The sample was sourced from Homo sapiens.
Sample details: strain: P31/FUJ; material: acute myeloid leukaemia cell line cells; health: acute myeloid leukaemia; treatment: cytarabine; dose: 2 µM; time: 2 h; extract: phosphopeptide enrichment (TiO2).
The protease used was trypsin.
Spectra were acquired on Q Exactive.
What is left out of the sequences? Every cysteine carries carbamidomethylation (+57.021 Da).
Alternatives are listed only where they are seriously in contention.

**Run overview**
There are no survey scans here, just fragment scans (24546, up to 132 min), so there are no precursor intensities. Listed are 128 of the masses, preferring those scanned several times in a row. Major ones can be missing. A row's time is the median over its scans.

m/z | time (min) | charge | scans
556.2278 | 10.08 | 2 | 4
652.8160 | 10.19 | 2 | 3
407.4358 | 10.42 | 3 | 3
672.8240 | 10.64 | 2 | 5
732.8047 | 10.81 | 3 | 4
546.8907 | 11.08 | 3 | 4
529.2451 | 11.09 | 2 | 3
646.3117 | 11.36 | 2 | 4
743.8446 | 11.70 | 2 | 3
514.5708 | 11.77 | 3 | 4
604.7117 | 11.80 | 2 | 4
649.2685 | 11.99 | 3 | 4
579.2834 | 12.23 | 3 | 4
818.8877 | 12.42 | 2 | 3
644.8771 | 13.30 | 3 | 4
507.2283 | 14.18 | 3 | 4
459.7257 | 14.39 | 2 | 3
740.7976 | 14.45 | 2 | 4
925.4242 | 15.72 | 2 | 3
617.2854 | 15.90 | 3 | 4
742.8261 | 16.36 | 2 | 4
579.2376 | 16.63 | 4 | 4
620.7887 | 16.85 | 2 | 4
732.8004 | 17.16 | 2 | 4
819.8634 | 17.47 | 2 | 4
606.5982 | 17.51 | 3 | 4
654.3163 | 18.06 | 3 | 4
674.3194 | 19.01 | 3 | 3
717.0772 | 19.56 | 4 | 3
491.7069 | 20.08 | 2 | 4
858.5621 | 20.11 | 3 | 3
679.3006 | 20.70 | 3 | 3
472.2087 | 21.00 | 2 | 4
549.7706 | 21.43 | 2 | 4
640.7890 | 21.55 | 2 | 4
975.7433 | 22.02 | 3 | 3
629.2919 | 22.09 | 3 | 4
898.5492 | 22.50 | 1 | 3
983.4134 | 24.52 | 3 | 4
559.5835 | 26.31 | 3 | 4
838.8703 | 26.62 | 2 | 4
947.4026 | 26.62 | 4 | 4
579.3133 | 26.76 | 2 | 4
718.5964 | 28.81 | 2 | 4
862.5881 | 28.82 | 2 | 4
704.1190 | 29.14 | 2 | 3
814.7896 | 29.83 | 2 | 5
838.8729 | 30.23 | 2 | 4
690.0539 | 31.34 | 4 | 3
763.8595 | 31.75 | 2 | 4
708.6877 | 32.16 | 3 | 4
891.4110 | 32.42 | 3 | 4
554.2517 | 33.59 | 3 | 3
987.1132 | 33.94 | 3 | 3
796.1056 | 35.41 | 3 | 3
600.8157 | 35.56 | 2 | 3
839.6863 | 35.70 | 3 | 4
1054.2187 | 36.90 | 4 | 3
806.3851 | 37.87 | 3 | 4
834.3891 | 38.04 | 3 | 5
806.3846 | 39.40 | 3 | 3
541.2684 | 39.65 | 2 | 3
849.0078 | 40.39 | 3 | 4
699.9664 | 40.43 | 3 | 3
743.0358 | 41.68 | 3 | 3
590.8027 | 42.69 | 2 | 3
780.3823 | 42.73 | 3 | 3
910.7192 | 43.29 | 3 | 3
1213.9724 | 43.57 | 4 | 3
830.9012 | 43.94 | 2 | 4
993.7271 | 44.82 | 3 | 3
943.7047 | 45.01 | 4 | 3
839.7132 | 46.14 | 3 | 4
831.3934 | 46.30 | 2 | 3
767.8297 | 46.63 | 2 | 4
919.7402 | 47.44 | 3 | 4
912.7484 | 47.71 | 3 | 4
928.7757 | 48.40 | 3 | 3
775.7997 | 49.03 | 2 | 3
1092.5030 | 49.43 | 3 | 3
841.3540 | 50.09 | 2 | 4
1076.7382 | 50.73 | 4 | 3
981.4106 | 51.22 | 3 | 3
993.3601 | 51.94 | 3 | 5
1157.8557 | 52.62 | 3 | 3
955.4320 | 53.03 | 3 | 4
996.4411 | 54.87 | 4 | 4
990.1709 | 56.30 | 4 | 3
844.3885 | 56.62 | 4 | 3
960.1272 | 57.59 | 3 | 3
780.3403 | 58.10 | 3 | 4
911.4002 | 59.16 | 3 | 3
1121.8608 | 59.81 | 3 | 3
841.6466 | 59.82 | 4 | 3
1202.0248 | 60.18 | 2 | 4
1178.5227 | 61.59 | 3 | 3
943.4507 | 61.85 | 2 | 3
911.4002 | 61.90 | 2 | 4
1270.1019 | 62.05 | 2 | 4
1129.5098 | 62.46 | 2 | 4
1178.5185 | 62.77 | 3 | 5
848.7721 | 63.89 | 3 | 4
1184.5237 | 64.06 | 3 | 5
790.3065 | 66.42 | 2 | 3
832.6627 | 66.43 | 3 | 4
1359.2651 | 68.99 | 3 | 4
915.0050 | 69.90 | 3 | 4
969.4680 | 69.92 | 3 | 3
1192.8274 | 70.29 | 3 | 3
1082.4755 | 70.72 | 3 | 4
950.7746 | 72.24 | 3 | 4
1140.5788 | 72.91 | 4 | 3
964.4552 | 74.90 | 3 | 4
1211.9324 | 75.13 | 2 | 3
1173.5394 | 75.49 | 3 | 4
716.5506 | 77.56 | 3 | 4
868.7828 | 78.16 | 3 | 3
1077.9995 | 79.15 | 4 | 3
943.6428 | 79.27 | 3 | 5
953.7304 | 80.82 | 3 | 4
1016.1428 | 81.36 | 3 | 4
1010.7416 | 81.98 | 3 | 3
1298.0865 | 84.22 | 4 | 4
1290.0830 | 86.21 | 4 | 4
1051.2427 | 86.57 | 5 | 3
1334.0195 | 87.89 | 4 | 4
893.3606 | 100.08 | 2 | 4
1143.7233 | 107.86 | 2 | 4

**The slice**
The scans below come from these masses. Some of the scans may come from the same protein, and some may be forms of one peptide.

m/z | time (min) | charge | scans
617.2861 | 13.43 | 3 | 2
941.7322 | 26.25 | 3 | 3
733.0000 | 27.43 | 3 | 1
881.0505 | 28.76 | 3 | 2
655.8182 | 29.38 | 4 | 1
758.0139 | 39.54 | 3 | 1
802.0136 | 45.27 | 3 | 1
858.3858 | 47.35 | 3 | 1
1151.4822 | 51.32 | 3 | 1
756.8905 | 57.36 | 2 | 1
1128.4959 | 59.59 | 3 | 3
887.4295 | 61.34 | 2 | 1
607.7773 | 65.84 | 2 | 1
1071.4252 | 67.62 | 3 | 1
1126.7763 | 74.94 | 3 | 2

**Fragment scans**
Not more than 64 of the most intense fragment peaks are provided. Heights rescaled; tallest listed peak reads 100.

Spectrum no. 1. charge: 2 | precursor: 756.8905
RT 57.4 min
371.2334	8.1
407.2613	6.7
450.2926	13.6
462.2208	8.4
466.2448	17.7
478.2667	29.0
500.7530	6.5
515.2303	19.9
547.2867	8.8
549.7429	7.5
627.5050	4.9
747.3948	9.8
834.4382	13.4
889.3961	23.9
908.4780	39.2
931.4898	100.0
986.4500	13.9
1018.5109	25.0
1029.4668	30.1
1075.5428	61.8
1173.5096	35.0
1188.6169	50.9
Likeliest peptide: LLLGSPSSLS[Phospho]PFSK (highly likely); alternatively LLLGSPSS[Phospho]LSPFSK (less likely)
Positional isomers that this scan does not fully resolve.
Protein: BCL11 transcription factor A (BCL11A, Q9H165)
Fragments explained for the leading candidate:
y9-98(2+): 466.2448
y4: 478.2667
y9(2+): 515.2303
y5-98: 547.2867
y10-18(2+): 549.7429
y7-98: 747.3948
y8-98: 834.4382
y9-98: 931.4898
y10-98: 1018.5109
y9: 1029.4668
y11-98: 1075.5428
y11: 1173.5096
y12-98: 1188.6169

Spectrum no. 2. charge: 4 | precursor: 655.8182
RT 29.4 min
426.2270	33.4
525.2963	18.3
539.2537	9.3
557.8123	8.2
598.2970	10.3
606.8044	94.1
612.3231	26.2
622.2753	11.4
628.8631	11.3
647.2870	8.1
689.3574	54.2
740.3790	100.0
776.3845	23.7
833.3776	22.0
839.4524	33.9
Likeliest peptide: SRS[Phospho]PLDKDTYPPSASVVGASVGGHR (about even); alternatively S[Phospho]RSPLDKDTYPPSASVVGASVGGHR (less likely); alternatively SRSPLDKDTY[Phospho]PPSASVVGASVGGHR (less likely)
Positional isomers that this scan does not fully resolve.
Protein: RNA-binding protein 15 (RBM15, Q96T37)
Fragments explained for the leading candidate:
y4: 426.2270
y5: 525.2963
y6: 612.3231
b10(2+): 622.2753
y15(2+): 689.3574
y8: 740.3790
b15-17(2+): 833.3776
y9: 839.4524

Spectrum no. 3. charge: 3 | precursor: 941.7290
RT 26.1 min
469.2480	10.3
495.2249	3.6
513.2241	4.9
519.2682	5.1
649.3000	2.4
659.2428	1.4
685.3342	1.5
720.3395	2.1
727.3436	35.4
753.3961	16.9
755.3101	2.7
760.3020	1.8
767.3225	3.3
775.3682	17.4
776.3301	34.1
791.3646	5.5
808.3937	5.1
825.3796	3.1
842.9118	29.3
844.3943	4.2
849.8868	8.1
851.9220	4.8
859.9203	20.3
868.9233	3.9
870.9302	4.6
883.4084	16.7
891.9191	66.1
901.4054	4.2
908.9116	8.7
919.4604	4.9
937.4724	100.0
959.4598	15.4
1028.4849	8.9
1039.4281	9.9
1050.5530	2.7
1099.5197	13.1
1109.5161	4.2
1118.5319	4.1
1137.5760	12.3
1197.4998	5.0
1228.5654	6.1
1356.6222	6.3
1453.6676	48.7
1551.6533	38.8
Likeliest peptide: GECSGPATVNNSS[Phospho]DTESIPSPHTEAAK (less likely); alternatively GECSGPATVNNS[Phospho]SDTESIPSPHTEAAK (less likely); alternatively GECSGPATVNNSSDT[Phospho]ESIPSPHTEAAK (less likely); alternatively GECSGPAT[Phospho]VNNSSDTESIPSPHTEAAK (less likely)
Positional isomers that this scan does not fully resolve.
Protein: Nuclear receptor corepressor 2 (NCOR2, Q9Y618)
Fragments explained for the leading candidate:
y9(2+): 469.2480
y5: 519.2682
b7: 659.2428
y7: 753.3961
b8: 760.3020
y9-18: 919.4604
y9: 937.4724
y10: 1050.5530
y11: 1137.5760

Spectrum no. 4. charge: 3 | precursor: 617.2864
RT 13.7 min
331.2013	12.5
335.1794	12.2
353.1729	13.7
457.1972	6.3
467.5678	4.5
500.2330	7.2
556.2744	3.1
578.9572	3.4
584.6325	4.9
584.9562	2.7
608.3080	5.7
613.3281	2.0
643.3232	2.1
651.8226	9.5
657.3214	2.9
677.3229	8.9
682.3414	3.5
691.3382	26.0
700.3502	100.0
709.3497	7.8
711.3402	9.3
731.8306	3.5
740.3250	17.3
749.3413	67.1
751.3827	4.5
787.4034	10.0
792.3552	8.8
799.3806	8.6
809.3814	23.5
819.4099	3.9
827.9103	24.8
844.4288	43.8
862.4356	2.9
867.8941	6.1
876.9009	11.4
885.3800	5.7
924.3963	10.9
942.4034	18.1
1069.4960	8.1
Likeliest peptide: PGPTPSGTNVGSSGRS[Phospho]PSK (more likely than not); alternatively PGPTPSGTNVGSS[Phospho]GRSPSK (less likely); alternatively PGPTPSGTNVGS[Phospho]SGRSPSK (less likely); alternatively PGPTPSGTNVGSSGRSPS[Phospho]K (less likely)
Positional isomers that this scan does not fully resolve.
Protein: Protein transport protein Sec61 subunit beta (SEC61B, P60468)
Fragments explained for the leading candidate:
y3: 331.2013
int. PSGTNV: 556.2744
p-98(3+): 584.6325
y13-98(2+): 608.3080
y14-98(2+): 651.8226
b8-18: 677.3229
y15-98(2+): 700.3502
b16-98(2+): 711.3402
y15-18(2+): 740.3250
y15(2+): 749.3413
y8-98: 787.4034
b9-17: 792.3552
b9: 809.3814
y18-98(2+): 827.9103
y9-98: 844.4288
y18-18(2+): 867.8941
y18(2+): 876.9009
y8: 885.3800
y9-18: 924.3963
y9: 942.4034

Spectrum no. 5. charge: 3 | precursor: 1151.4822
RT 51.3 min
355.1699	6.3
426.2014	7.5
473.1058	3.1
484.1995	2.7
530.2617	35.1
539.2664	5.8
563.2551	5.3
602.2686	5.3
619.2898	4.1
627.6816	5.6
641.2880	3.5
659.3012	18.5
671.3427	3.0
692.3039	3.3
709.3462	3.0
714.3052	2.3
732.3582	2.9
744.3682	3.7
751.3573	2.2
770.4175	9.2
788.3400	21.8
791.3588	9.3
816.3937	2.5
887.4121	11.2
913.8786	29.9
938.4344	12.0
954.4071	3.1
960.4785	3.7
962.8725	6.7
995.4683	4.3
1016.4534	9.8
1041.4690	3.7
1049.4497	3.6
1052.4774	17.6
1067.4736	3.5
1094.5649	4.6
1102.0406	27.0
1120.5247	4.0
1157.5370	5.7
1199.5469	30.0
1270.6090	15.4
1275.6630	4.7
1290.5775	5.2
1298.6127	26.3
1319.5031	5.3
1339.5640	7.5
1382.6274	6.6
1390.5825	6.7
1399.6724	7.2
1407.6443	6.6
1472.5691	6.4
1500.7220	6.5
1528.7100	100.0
Likeliest peptide: RYQDEVFGGFVTEPQEES[Phospho]EEEVEEPEER (almost certain)
Protein: Ras GTPase-activating protein-binding protein 1 (G3BP1, Q13283)
Peaks accounted for:
y4: 530.2617
b4: 563.2551
y5-18: 641.2880
y5: 659.3012
b5: 692.3039
y6: 788.3400
b6: 791.3588
y7: 887.4121
y15-98(2+): 913.8786
b7: 938.4344
y15(2+): 962.8725
b8: 995.4683
y8: 1016.4534
b9: 1052.4774
b10: 1199.5469
b11: 1298.6127
b12-17: 1382.6274
b12: 1399.6724
a13: 1500.7220
b13: 1528.7100

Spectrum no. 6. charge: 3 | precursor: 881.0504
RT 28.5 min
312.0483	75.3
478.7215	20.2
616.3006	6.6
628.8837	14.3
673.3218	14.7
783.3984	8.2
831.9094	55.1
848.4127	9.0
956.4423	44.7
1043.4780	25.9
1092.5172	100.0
Likeliest peptide: TEEPLGS[Phospho]PHPSGTVESPGEGPQDTR (less likely); alternatively TEEPLGSPHPSGT[Phospho]VESPGEGPQDTR (less likely); alternatively TEEPLGSPHPS[Phospho]GTVESPGEGPQDTR (less likely)
Positional isomers that this scan does not fully resolve.
Protein: Zinc finger protein 446 (ZNF446, Q9NWS9), if the peptide is right
Fragments explained for the leading candidate:
y9(2+): 478.7215
y5: 616.3006
y6: 673.3218
y9: 956.4423
y10: 1043.4780
y22-98(2+): 1092.5172

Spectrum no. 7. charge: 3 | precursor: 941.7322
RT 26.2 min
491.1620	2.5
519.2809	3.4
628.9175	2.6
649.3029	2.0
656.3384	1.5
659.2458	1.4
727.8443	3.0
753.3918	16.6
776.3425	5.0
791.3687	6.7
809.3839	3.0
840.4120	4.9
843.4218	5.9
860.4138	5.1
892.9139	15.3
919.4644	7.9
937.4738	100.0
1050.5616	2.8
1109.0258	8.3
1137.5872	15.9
Likeliest peptide: GECSGPATVNNSS[Phospho]DTESIPSPHTEAAK (less likely); alternatively GECSGPATVNNS[Phospho]SDTESIPSPHTEAAK (less likely); alternatively GECSGPAT[Phospho]VNNSSDTESIPSPHTEAAK (less likely); alternatively GECSGPATVNNSSDT[Phospho]ESIPSPHTEAAK (less likely)
Positional isomers that this scan does not fully resolve.
Protein: Nuclear receptor corepressor 2 (NCOR2, Q9Y618)
Fragments explained for the leading candidate:
b5: 491.1620
y5: 519.2809
y6: 656.3384
b7: 659.2458
y7: 753.3918
y8: 840.4120
y9-18: 919.4644
y9: 937.4738
y10: 1050.5616
y11: 1137.5872

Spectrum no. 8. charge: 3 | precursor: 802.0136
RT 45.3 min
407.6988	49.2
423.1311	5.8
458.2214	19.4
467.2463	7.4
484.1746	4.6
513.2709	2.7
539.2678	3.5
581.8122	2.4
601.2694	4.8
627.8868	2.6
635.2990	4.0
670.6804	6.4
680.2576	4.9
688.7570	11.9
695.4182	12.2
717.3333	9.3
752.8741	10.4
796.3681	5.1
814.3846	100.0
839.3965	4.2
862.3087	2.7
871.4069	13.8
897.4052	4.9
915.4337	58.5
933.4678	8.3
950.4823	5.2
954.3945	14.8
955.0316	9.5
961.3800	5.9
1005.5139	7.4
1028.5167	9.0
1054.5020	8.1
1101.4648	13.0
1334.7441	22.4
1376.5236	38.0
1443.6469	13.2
Likeliest peptide: CDFGSASHVADNDITPY[Phospho]LVSR (highly likely)
Protein: Serine/threonine-protein kinase PRP4 homolog (PRP4K, Q13523)
Peaks accounted for:
y6(2+): 407.6988
b3: 423.1311
y7(2+): 458.2214
b13-17(2+): 680.2576
b13(2+): 688.7570
y5: 717.3333
y6-18: 796.3681
y6: 814.3846
b8: 862.3087
y7: 915.4337
b9: 961.3800
y8: 1028.5167
b13: 1376.5236
y12: 1443.6469

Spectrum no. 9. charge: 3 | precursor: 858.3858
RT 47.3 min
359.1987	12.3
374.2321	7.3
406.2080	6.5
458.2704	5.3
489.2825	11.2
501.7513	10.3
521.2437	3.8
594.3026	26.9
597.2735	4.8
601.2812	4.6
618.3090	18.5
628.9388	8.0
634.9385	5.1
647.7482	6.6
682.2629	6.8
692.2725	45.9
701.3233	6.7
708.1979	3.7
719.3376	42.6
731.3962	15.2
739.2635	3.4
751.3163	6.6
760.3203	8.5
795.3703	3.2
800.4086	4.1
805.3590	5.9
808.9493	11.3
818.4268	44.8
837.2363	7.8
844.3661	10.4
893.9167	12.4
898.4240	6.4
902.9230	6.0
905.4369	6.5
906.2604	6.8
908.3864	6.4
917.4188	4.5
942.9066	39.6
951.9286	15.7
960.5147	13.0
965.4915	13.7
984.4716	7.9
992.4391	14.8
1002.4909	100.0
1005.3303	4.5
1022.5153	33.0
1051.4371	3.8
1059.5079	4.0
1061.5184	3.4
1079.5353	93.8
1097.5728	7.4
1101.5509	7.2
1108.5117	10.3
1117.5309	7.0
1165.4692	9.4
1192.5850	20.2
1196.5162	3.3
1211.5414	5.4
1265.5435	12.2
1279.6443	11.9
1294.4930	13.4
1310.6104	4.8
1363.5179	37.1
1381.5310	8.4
Likeliest peptide: SSALVS[Phospho]SHSDNESLGGFSIEDVQK (about even); alternatively SSALVSS[Phospho]HSDNESLGGFSIEDVQK (less likely); alternatively SSALVSSHS[Phospho]DNESLGGFSIEDVQK (less likely)
Positional isomers that this scan does not fully resolve.
Protein: PHD finger protein 6 (PHF6, Q8IWS0), if the peptide is right
Fragments explained for the leading candidate:
b4: 359.1987
y5-17: 601.2812
y5: 618.3090
b12(2+): 647.7482
b13-18(2+): 682.2629
y6: 731.3962
y7-18: 800.4086
y7: 818.4268
y8: 965.4915
y9: 1022.5153
y10-18: 1061.5184
y10: 1079.5353
b11: 1165.4692
b12-98: 1196.5162
y12: 1279.6443
b12: 1294.4930
b13-18: 1363.5179
b13: 1381.5310

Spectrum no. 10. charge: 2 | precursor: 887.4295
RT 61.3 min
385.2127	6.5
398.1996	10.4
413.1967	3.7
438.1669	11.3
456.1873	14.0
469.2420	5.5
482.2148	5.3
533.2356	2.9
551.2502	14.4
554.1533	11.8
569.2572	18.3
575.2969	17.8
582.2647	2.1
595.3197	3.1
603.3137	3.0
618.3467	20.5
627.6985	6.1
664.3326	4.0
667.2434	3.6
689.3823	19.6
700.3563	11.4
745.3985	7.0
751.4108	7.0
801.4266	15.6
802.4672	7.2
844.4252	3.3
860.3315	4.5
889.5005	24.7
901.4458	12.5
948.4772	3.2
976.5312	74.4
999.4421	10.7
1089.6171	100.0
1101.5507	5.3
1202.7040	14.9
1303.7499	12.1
Likeliest peptide: SSS[Phospho]ETILSSLAGSDIVK (more likely than not); alternatively SS[Phospho]SETILSSLAGSDIVK (less likely); alternatively S[Phospho]SSETILSSLAGSDIVK (less likely)
Positional isomers that this scan does not fully resolve.
Protein: Cerebellar degeneration-related protein 2 (CDR2, Q01850)
Fragments explained for the leading candidate:
b5-18: 554.1533
y6: 618.3467
y7: 689.3823
b7-98: 700.3563
y15-98(2+): 751.4108
y8: 802.4672
y9: 889.5005
y10: 976.5312
y11: 1089.6171
y12: 1202.7040
y13: 1303.7499

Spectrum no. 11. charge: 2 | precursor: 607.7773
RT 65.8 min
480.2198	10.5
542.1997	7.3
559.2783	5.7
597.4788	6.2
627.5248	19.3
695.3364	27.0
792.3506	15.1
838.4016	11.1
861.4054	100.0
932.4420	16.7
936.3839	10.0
Likeliest peptide: KT[Phospho]IGNTPM[Oxidation]EK (about even); alternatively KTIGNT[Phospho]PM[Oxidation]EK (less likely)
Positional isomers that this scan does not fully resolve.
Protein: Photoreceptor-specific nuclear receptor (NR2E3, Q9Y5X4), if the peptide is right
Fragments explained for the leading candidate:
b4: 480.2198
b7: 792.3506

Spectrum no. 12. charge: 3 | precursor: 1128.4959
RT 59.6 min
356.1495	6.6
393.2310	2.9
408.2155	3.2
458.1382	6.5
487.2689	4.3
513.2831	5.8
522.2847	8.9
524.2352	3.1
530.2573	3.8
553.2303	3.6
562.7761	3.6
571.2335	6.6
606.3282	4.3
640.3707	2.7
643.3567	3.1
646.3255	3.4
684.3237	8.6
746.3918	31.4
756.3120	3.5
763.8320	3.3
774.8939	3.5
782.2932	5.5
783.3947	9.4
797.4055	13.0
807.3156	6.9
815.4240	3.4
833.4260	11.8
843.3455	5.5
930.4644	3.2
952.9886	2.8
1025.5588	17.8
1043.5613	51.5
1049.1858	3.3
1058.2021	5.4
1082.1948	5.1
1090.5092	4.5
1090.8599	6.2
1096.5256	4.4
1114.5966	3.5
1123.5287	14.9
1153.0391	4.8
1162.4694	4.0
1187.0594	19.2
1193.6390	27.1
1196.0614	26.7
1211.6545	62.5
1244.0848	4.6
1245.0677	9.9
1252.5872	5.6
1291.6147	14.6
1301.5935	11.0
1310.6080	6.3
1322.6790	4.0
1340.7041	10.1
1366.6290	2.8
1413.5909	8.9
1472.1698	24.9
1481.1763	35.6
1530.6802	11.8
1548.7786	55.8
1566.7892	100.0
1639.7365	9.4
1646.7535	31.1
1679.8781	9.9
Likeliest peptide: LLGS[Phospho]SEDLSSDS[Phospho]ESHLPEEPAPLSPQQAFR (less likely); alternatively LLGSS[Phospho]EDLSSDS[Phospho]ESHLPEEPAPLSPQQAFR (less likely); alternatively LLGS[Phospho]SEDLSS[Phospho]DSESHLPEEPAPLSPQQAFR (less likely); alternatively LLGS[Phospho]SEDLSSDSES[Phospho]HLPEEPAPLSPQQAFR (less likely)
Positional isomers that this scan does not fully resolve.
Protein: TBC1 domain family member 1 (TBC1D1, Q86TI0), if the peptide is right
Fragments explained for the leading candidate:
y3: 393.2310
y7-18(2+): 408.2155
y9-18(2+): 513.2831
y9(2+): 522.2847
int. PEEPA: 524.2352
y11(2+): 606.3282
b7-98: 684.3237
y6: 746.3918
y14-18(2+): 774.8939
b7: 782.2932
b8-98: 797.4055
y7-18: 815.4240
y7: 833.4260
y9-18: 1025.5588
y9: 1043.5613
y10: 1114.5966
y11-18: 1193.6390
y22-98(2+): 1196.0614
y11: 1211.6545
y22(2+): 1245.0677
y23-98(2+): 1252.5872
y23(2+): 1301.5935
y12-18: 1322.6790
y12: 1340.7041
y14-18: 1548.7786
y14: 1566.7892
y15: 1679.8781

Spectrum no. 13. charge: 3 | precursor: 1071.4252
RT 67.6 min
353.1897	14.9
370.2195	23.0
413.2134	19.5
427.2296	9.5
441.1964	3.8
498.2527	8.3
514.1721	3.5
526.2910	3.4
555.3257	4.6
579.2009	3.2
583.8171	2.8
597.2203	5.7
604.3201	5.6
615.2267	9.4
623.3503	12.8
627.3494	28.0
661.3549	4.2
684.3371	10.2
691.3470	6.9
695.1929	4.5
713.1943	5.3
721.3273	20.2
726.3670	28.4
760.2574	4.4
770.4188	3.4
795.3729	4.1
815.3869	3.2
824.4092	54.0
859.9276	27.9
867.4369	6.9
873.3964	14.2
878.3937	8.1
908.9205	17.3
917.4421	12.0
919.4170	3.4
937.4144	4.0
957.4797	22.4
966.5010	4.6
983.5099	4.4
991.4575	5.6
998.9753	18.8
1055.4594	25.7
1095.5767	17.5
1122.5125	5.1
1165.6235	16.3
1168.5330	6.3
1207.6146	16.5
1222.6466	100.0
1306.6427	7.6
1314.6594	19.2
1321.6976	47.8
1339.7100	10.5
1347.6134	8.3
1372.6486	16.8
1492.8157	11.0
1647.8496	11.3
Likeliest peptide: [Acetyl]-ASES[Phospho]DTEEFYDAPEDVHLGGGYPVGS[Phospho]PGK (about even); alternatively [Acetyl]-AS[Phospho]ESDTEEFYDAPEDVHLGGGYPVGS[Phospho]PGK (less likely); alternatively [Acetyl]-ASESDT[Phospho]EEFYDAPEDVHLGGGYPVGS[Phospho]PGK (less likely)
Positional isomers that this scan does not fully resolve.
Protein: WD repeat-containing protein 44 (WDR44, Q5JSH3)
Fragments explained for the leading candidate:
y5-98: 427.2296
int. PEDV: 441.1964
b5-98: 514.1721
y6-98: 526.2910
y13-98(2+): 604.3201
b6-98: 615.2267
y7-98: 623.3503
b6-18: 695.1929
b6: 713.1943
y7: 721.3273
y17-98(2+): 824.4092
y18-98(2+): 859.9276
y17(2+): 873.3964
y18(2+): 908.9205
y19-98(2+): 917.4421
y11-98: 957.4797
y20-98(2+): 998.9753
y11: 1055.4594
y12: 1168.5330
y13-98: 1207.6146

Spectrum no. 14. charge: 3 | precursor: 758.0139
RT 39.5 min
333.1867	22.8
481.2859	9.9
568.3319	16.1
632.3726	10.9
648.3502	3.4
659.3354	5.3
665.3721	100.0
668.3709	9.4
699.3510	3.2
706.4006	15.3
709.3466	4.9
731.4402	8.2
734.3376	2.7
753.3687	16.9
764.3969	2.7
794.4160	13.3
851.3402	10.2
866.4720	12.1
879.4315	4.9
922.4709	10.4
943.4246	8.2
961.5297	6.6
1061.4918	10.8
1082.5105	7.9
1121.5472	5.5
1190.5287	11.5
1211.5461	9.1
Likeliest peptide: ANTLS[Phospho]HFPIECQEPPQPAR (about even); alternatively ANT[Phospho]LSHFPIECQEPPQPAR (less likely)
Positional isomers that this scan does not fully resolve.
Protein: TBC1 domain family member 1 (TBC1D1, Q86TI0)
Fragments explained for the leading candidate:
y6(2+): 333.1867
y6-17: 648.3502
y6: 665.3721
y18(3+): 734.3376
b7-98: 753.3687
y7: 794.4160
b7: 851.3402
y8: 922.4709
b9: 1061.4918
y9: 1082.5105
b10: 1190.5287
y10: 1211.5461

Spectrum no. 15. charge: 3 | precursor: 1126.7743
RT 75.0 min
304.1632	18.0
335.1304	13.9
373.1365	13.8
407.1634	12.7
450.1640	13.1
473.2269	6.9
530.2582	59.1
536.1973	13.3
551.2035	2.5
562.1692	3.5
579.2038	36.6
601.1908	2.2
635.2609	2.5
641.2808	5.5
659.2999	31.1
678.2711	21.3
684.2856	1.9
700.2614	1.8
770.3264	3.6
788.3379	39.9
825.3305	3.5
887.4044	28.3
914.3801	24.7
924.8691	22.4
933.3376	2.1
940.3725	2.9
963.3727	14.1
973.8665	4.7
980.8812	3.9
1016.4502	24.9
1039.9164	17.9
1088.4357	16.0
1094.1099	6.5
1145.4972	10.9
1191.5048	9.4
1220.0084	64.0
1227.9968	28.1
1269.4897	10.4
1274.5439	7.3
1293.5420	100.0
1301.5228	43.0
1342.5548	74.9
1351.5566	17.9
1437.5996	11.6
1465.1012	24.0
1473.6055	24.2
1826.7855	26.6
Likeliest peptide: YQDEVFGGFVT[Phospho]EPQEES[Phospho]EEEVEEPEER via the M+2 peak (highly likely); alternatively YQDEVFGGFVT[Phospho]EPQ[Deamidated]EES[Phospho]EEEVEEPEER via the M+1 peak (less likely)
Either deamidation, or the instrument picked a heavier isotope.
Protein: Ras GTPase-activating protein-binding protein 1 (G3BP1, Q13283)
Fragments explained for the leading candidate:
y2: 304.1632
int. QDE: 373.1365
b3: 407.1634
y4: 530.2582
b4: 536.1973
b5: 635.2609
y5-18: 641.2808
y5: 659.2999
y6-18: 770.3264
y6: 788.3379
y7: 887.4044
y8: 1016.4502
y9: 1145.4972
y20(2+): 1269.4897
y10: 1274.5439
y15-98: 1826.7855

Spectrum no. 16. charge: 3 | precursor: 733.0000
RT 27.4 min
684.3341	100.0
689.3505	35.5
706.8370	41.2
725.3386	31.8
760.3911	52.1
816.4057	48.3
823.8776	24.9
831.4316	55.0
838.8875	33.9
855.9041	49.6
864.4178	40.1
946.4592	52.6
Likeliest peptide: VSSPLPS[Phospho]PSAM[Oxidation]TDAANSQAAAK (less likely); alternatively VSS[Phospho]PLPSPSAM[Oxidation]TDAANSQAAAK (less likely); alternatively VS[Phospho]SPLPSPSAM[Oxidation]TDAANSQAAAK (less likely)
Positional isomers that this scan does not fully resolve.
Protein: Transcriptional repressor p66-beta (GATAD2B, Q8WXI9), if the peptide is right
Fragments explained for the leading candidate:
y7: 689.3505
y15(2+): 725.3386
y8: 760.3911
y9: 831.4316
y10: 946.4592

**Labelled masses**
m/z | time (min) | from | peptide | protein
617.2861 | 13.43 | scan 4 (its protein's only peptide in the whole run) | PGPTPSGTNVGSSGRS[Phospho]PSK (site uncertain) | SEC61B (rests on one peptide)
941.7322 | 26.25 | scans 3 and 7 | GECSGPATVNNSS[Phospho]DTESIPSPHTEAAK (site uncertain) | NCOR2
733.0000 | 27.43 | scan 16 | VSSPLPS[Phospho]PSAM[Oxidation]TDAANSQAAAK (only a guess) | GATAD2B, if the peptide is right
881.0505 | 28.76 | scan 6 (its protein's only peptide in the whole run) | TEEPLGS[Phospho]PHPSGTVESPGEGPQDTR (only a guess) | ZNF446, if the peptide is right (rests on one peptide)
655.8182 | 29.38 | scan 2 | SRS[Phospho]PLDKDTYPPSASVVGASVGGHR (site uncertain) | RBM15
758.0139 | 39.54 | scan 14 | ANTLS[Phospho]HFPIECQEPPQPAR (site uncertain) | TBC1D1
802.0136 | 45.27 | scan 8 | CDFGSASHVADNDITPY[Phospho]LVSR | PRP4K
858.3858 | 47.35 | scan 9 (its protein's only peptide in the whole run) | SSALVS[Phospho]SHSDNESLGGFSIEDVQK (only a guess) | PHF6, if the peptide is right (rests on one peptide)
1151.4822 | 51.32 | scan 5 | RYQDEVFGGFVTEPQEES[Phospho]EEEVEEPEER | G3BP1
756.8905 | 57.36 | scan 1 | LLLGSPSSLS[Phospho]PFSK (site uncertain) | BCL11A
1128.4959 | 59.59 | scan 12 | LLGS[Phospho]SEDLSSDS[Phospho]ESHLPEEPAPLSPQQAFR (only a guess) | TBC1D1, if the peptide is right
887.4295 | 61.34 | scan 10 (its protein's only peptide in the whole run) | SSS[Phospho]ETILSSLAGSDIVK (site uncertain) | CDR2 (rests on one peptide)
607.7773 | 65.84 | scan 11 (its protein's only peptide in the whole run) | KT[Phospho]IGNTPM[Oxidation]EK (uncertain) | NR2E3, if the peptide is right (rests on one peptide)
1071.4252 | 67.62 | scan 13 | [Acetyl]-ASES[Phospho]DTEEFYDAPEDVHLGGGYPVGS[Phospho]PGK (site uncertain) | WDR44
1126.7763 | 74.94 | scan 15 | YQDEVFGGFVT[Phospho]EPQEES[Phospho]EEEVEEPEER via the M+2 peak | G3BP1

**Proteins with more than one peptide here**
- Scans 5 and 15: 2 peptides of Ras GTPase-activating protein-binding protein 1 (G3BP1, Q13283). These scans cover residues 132-159 of its 466 residues.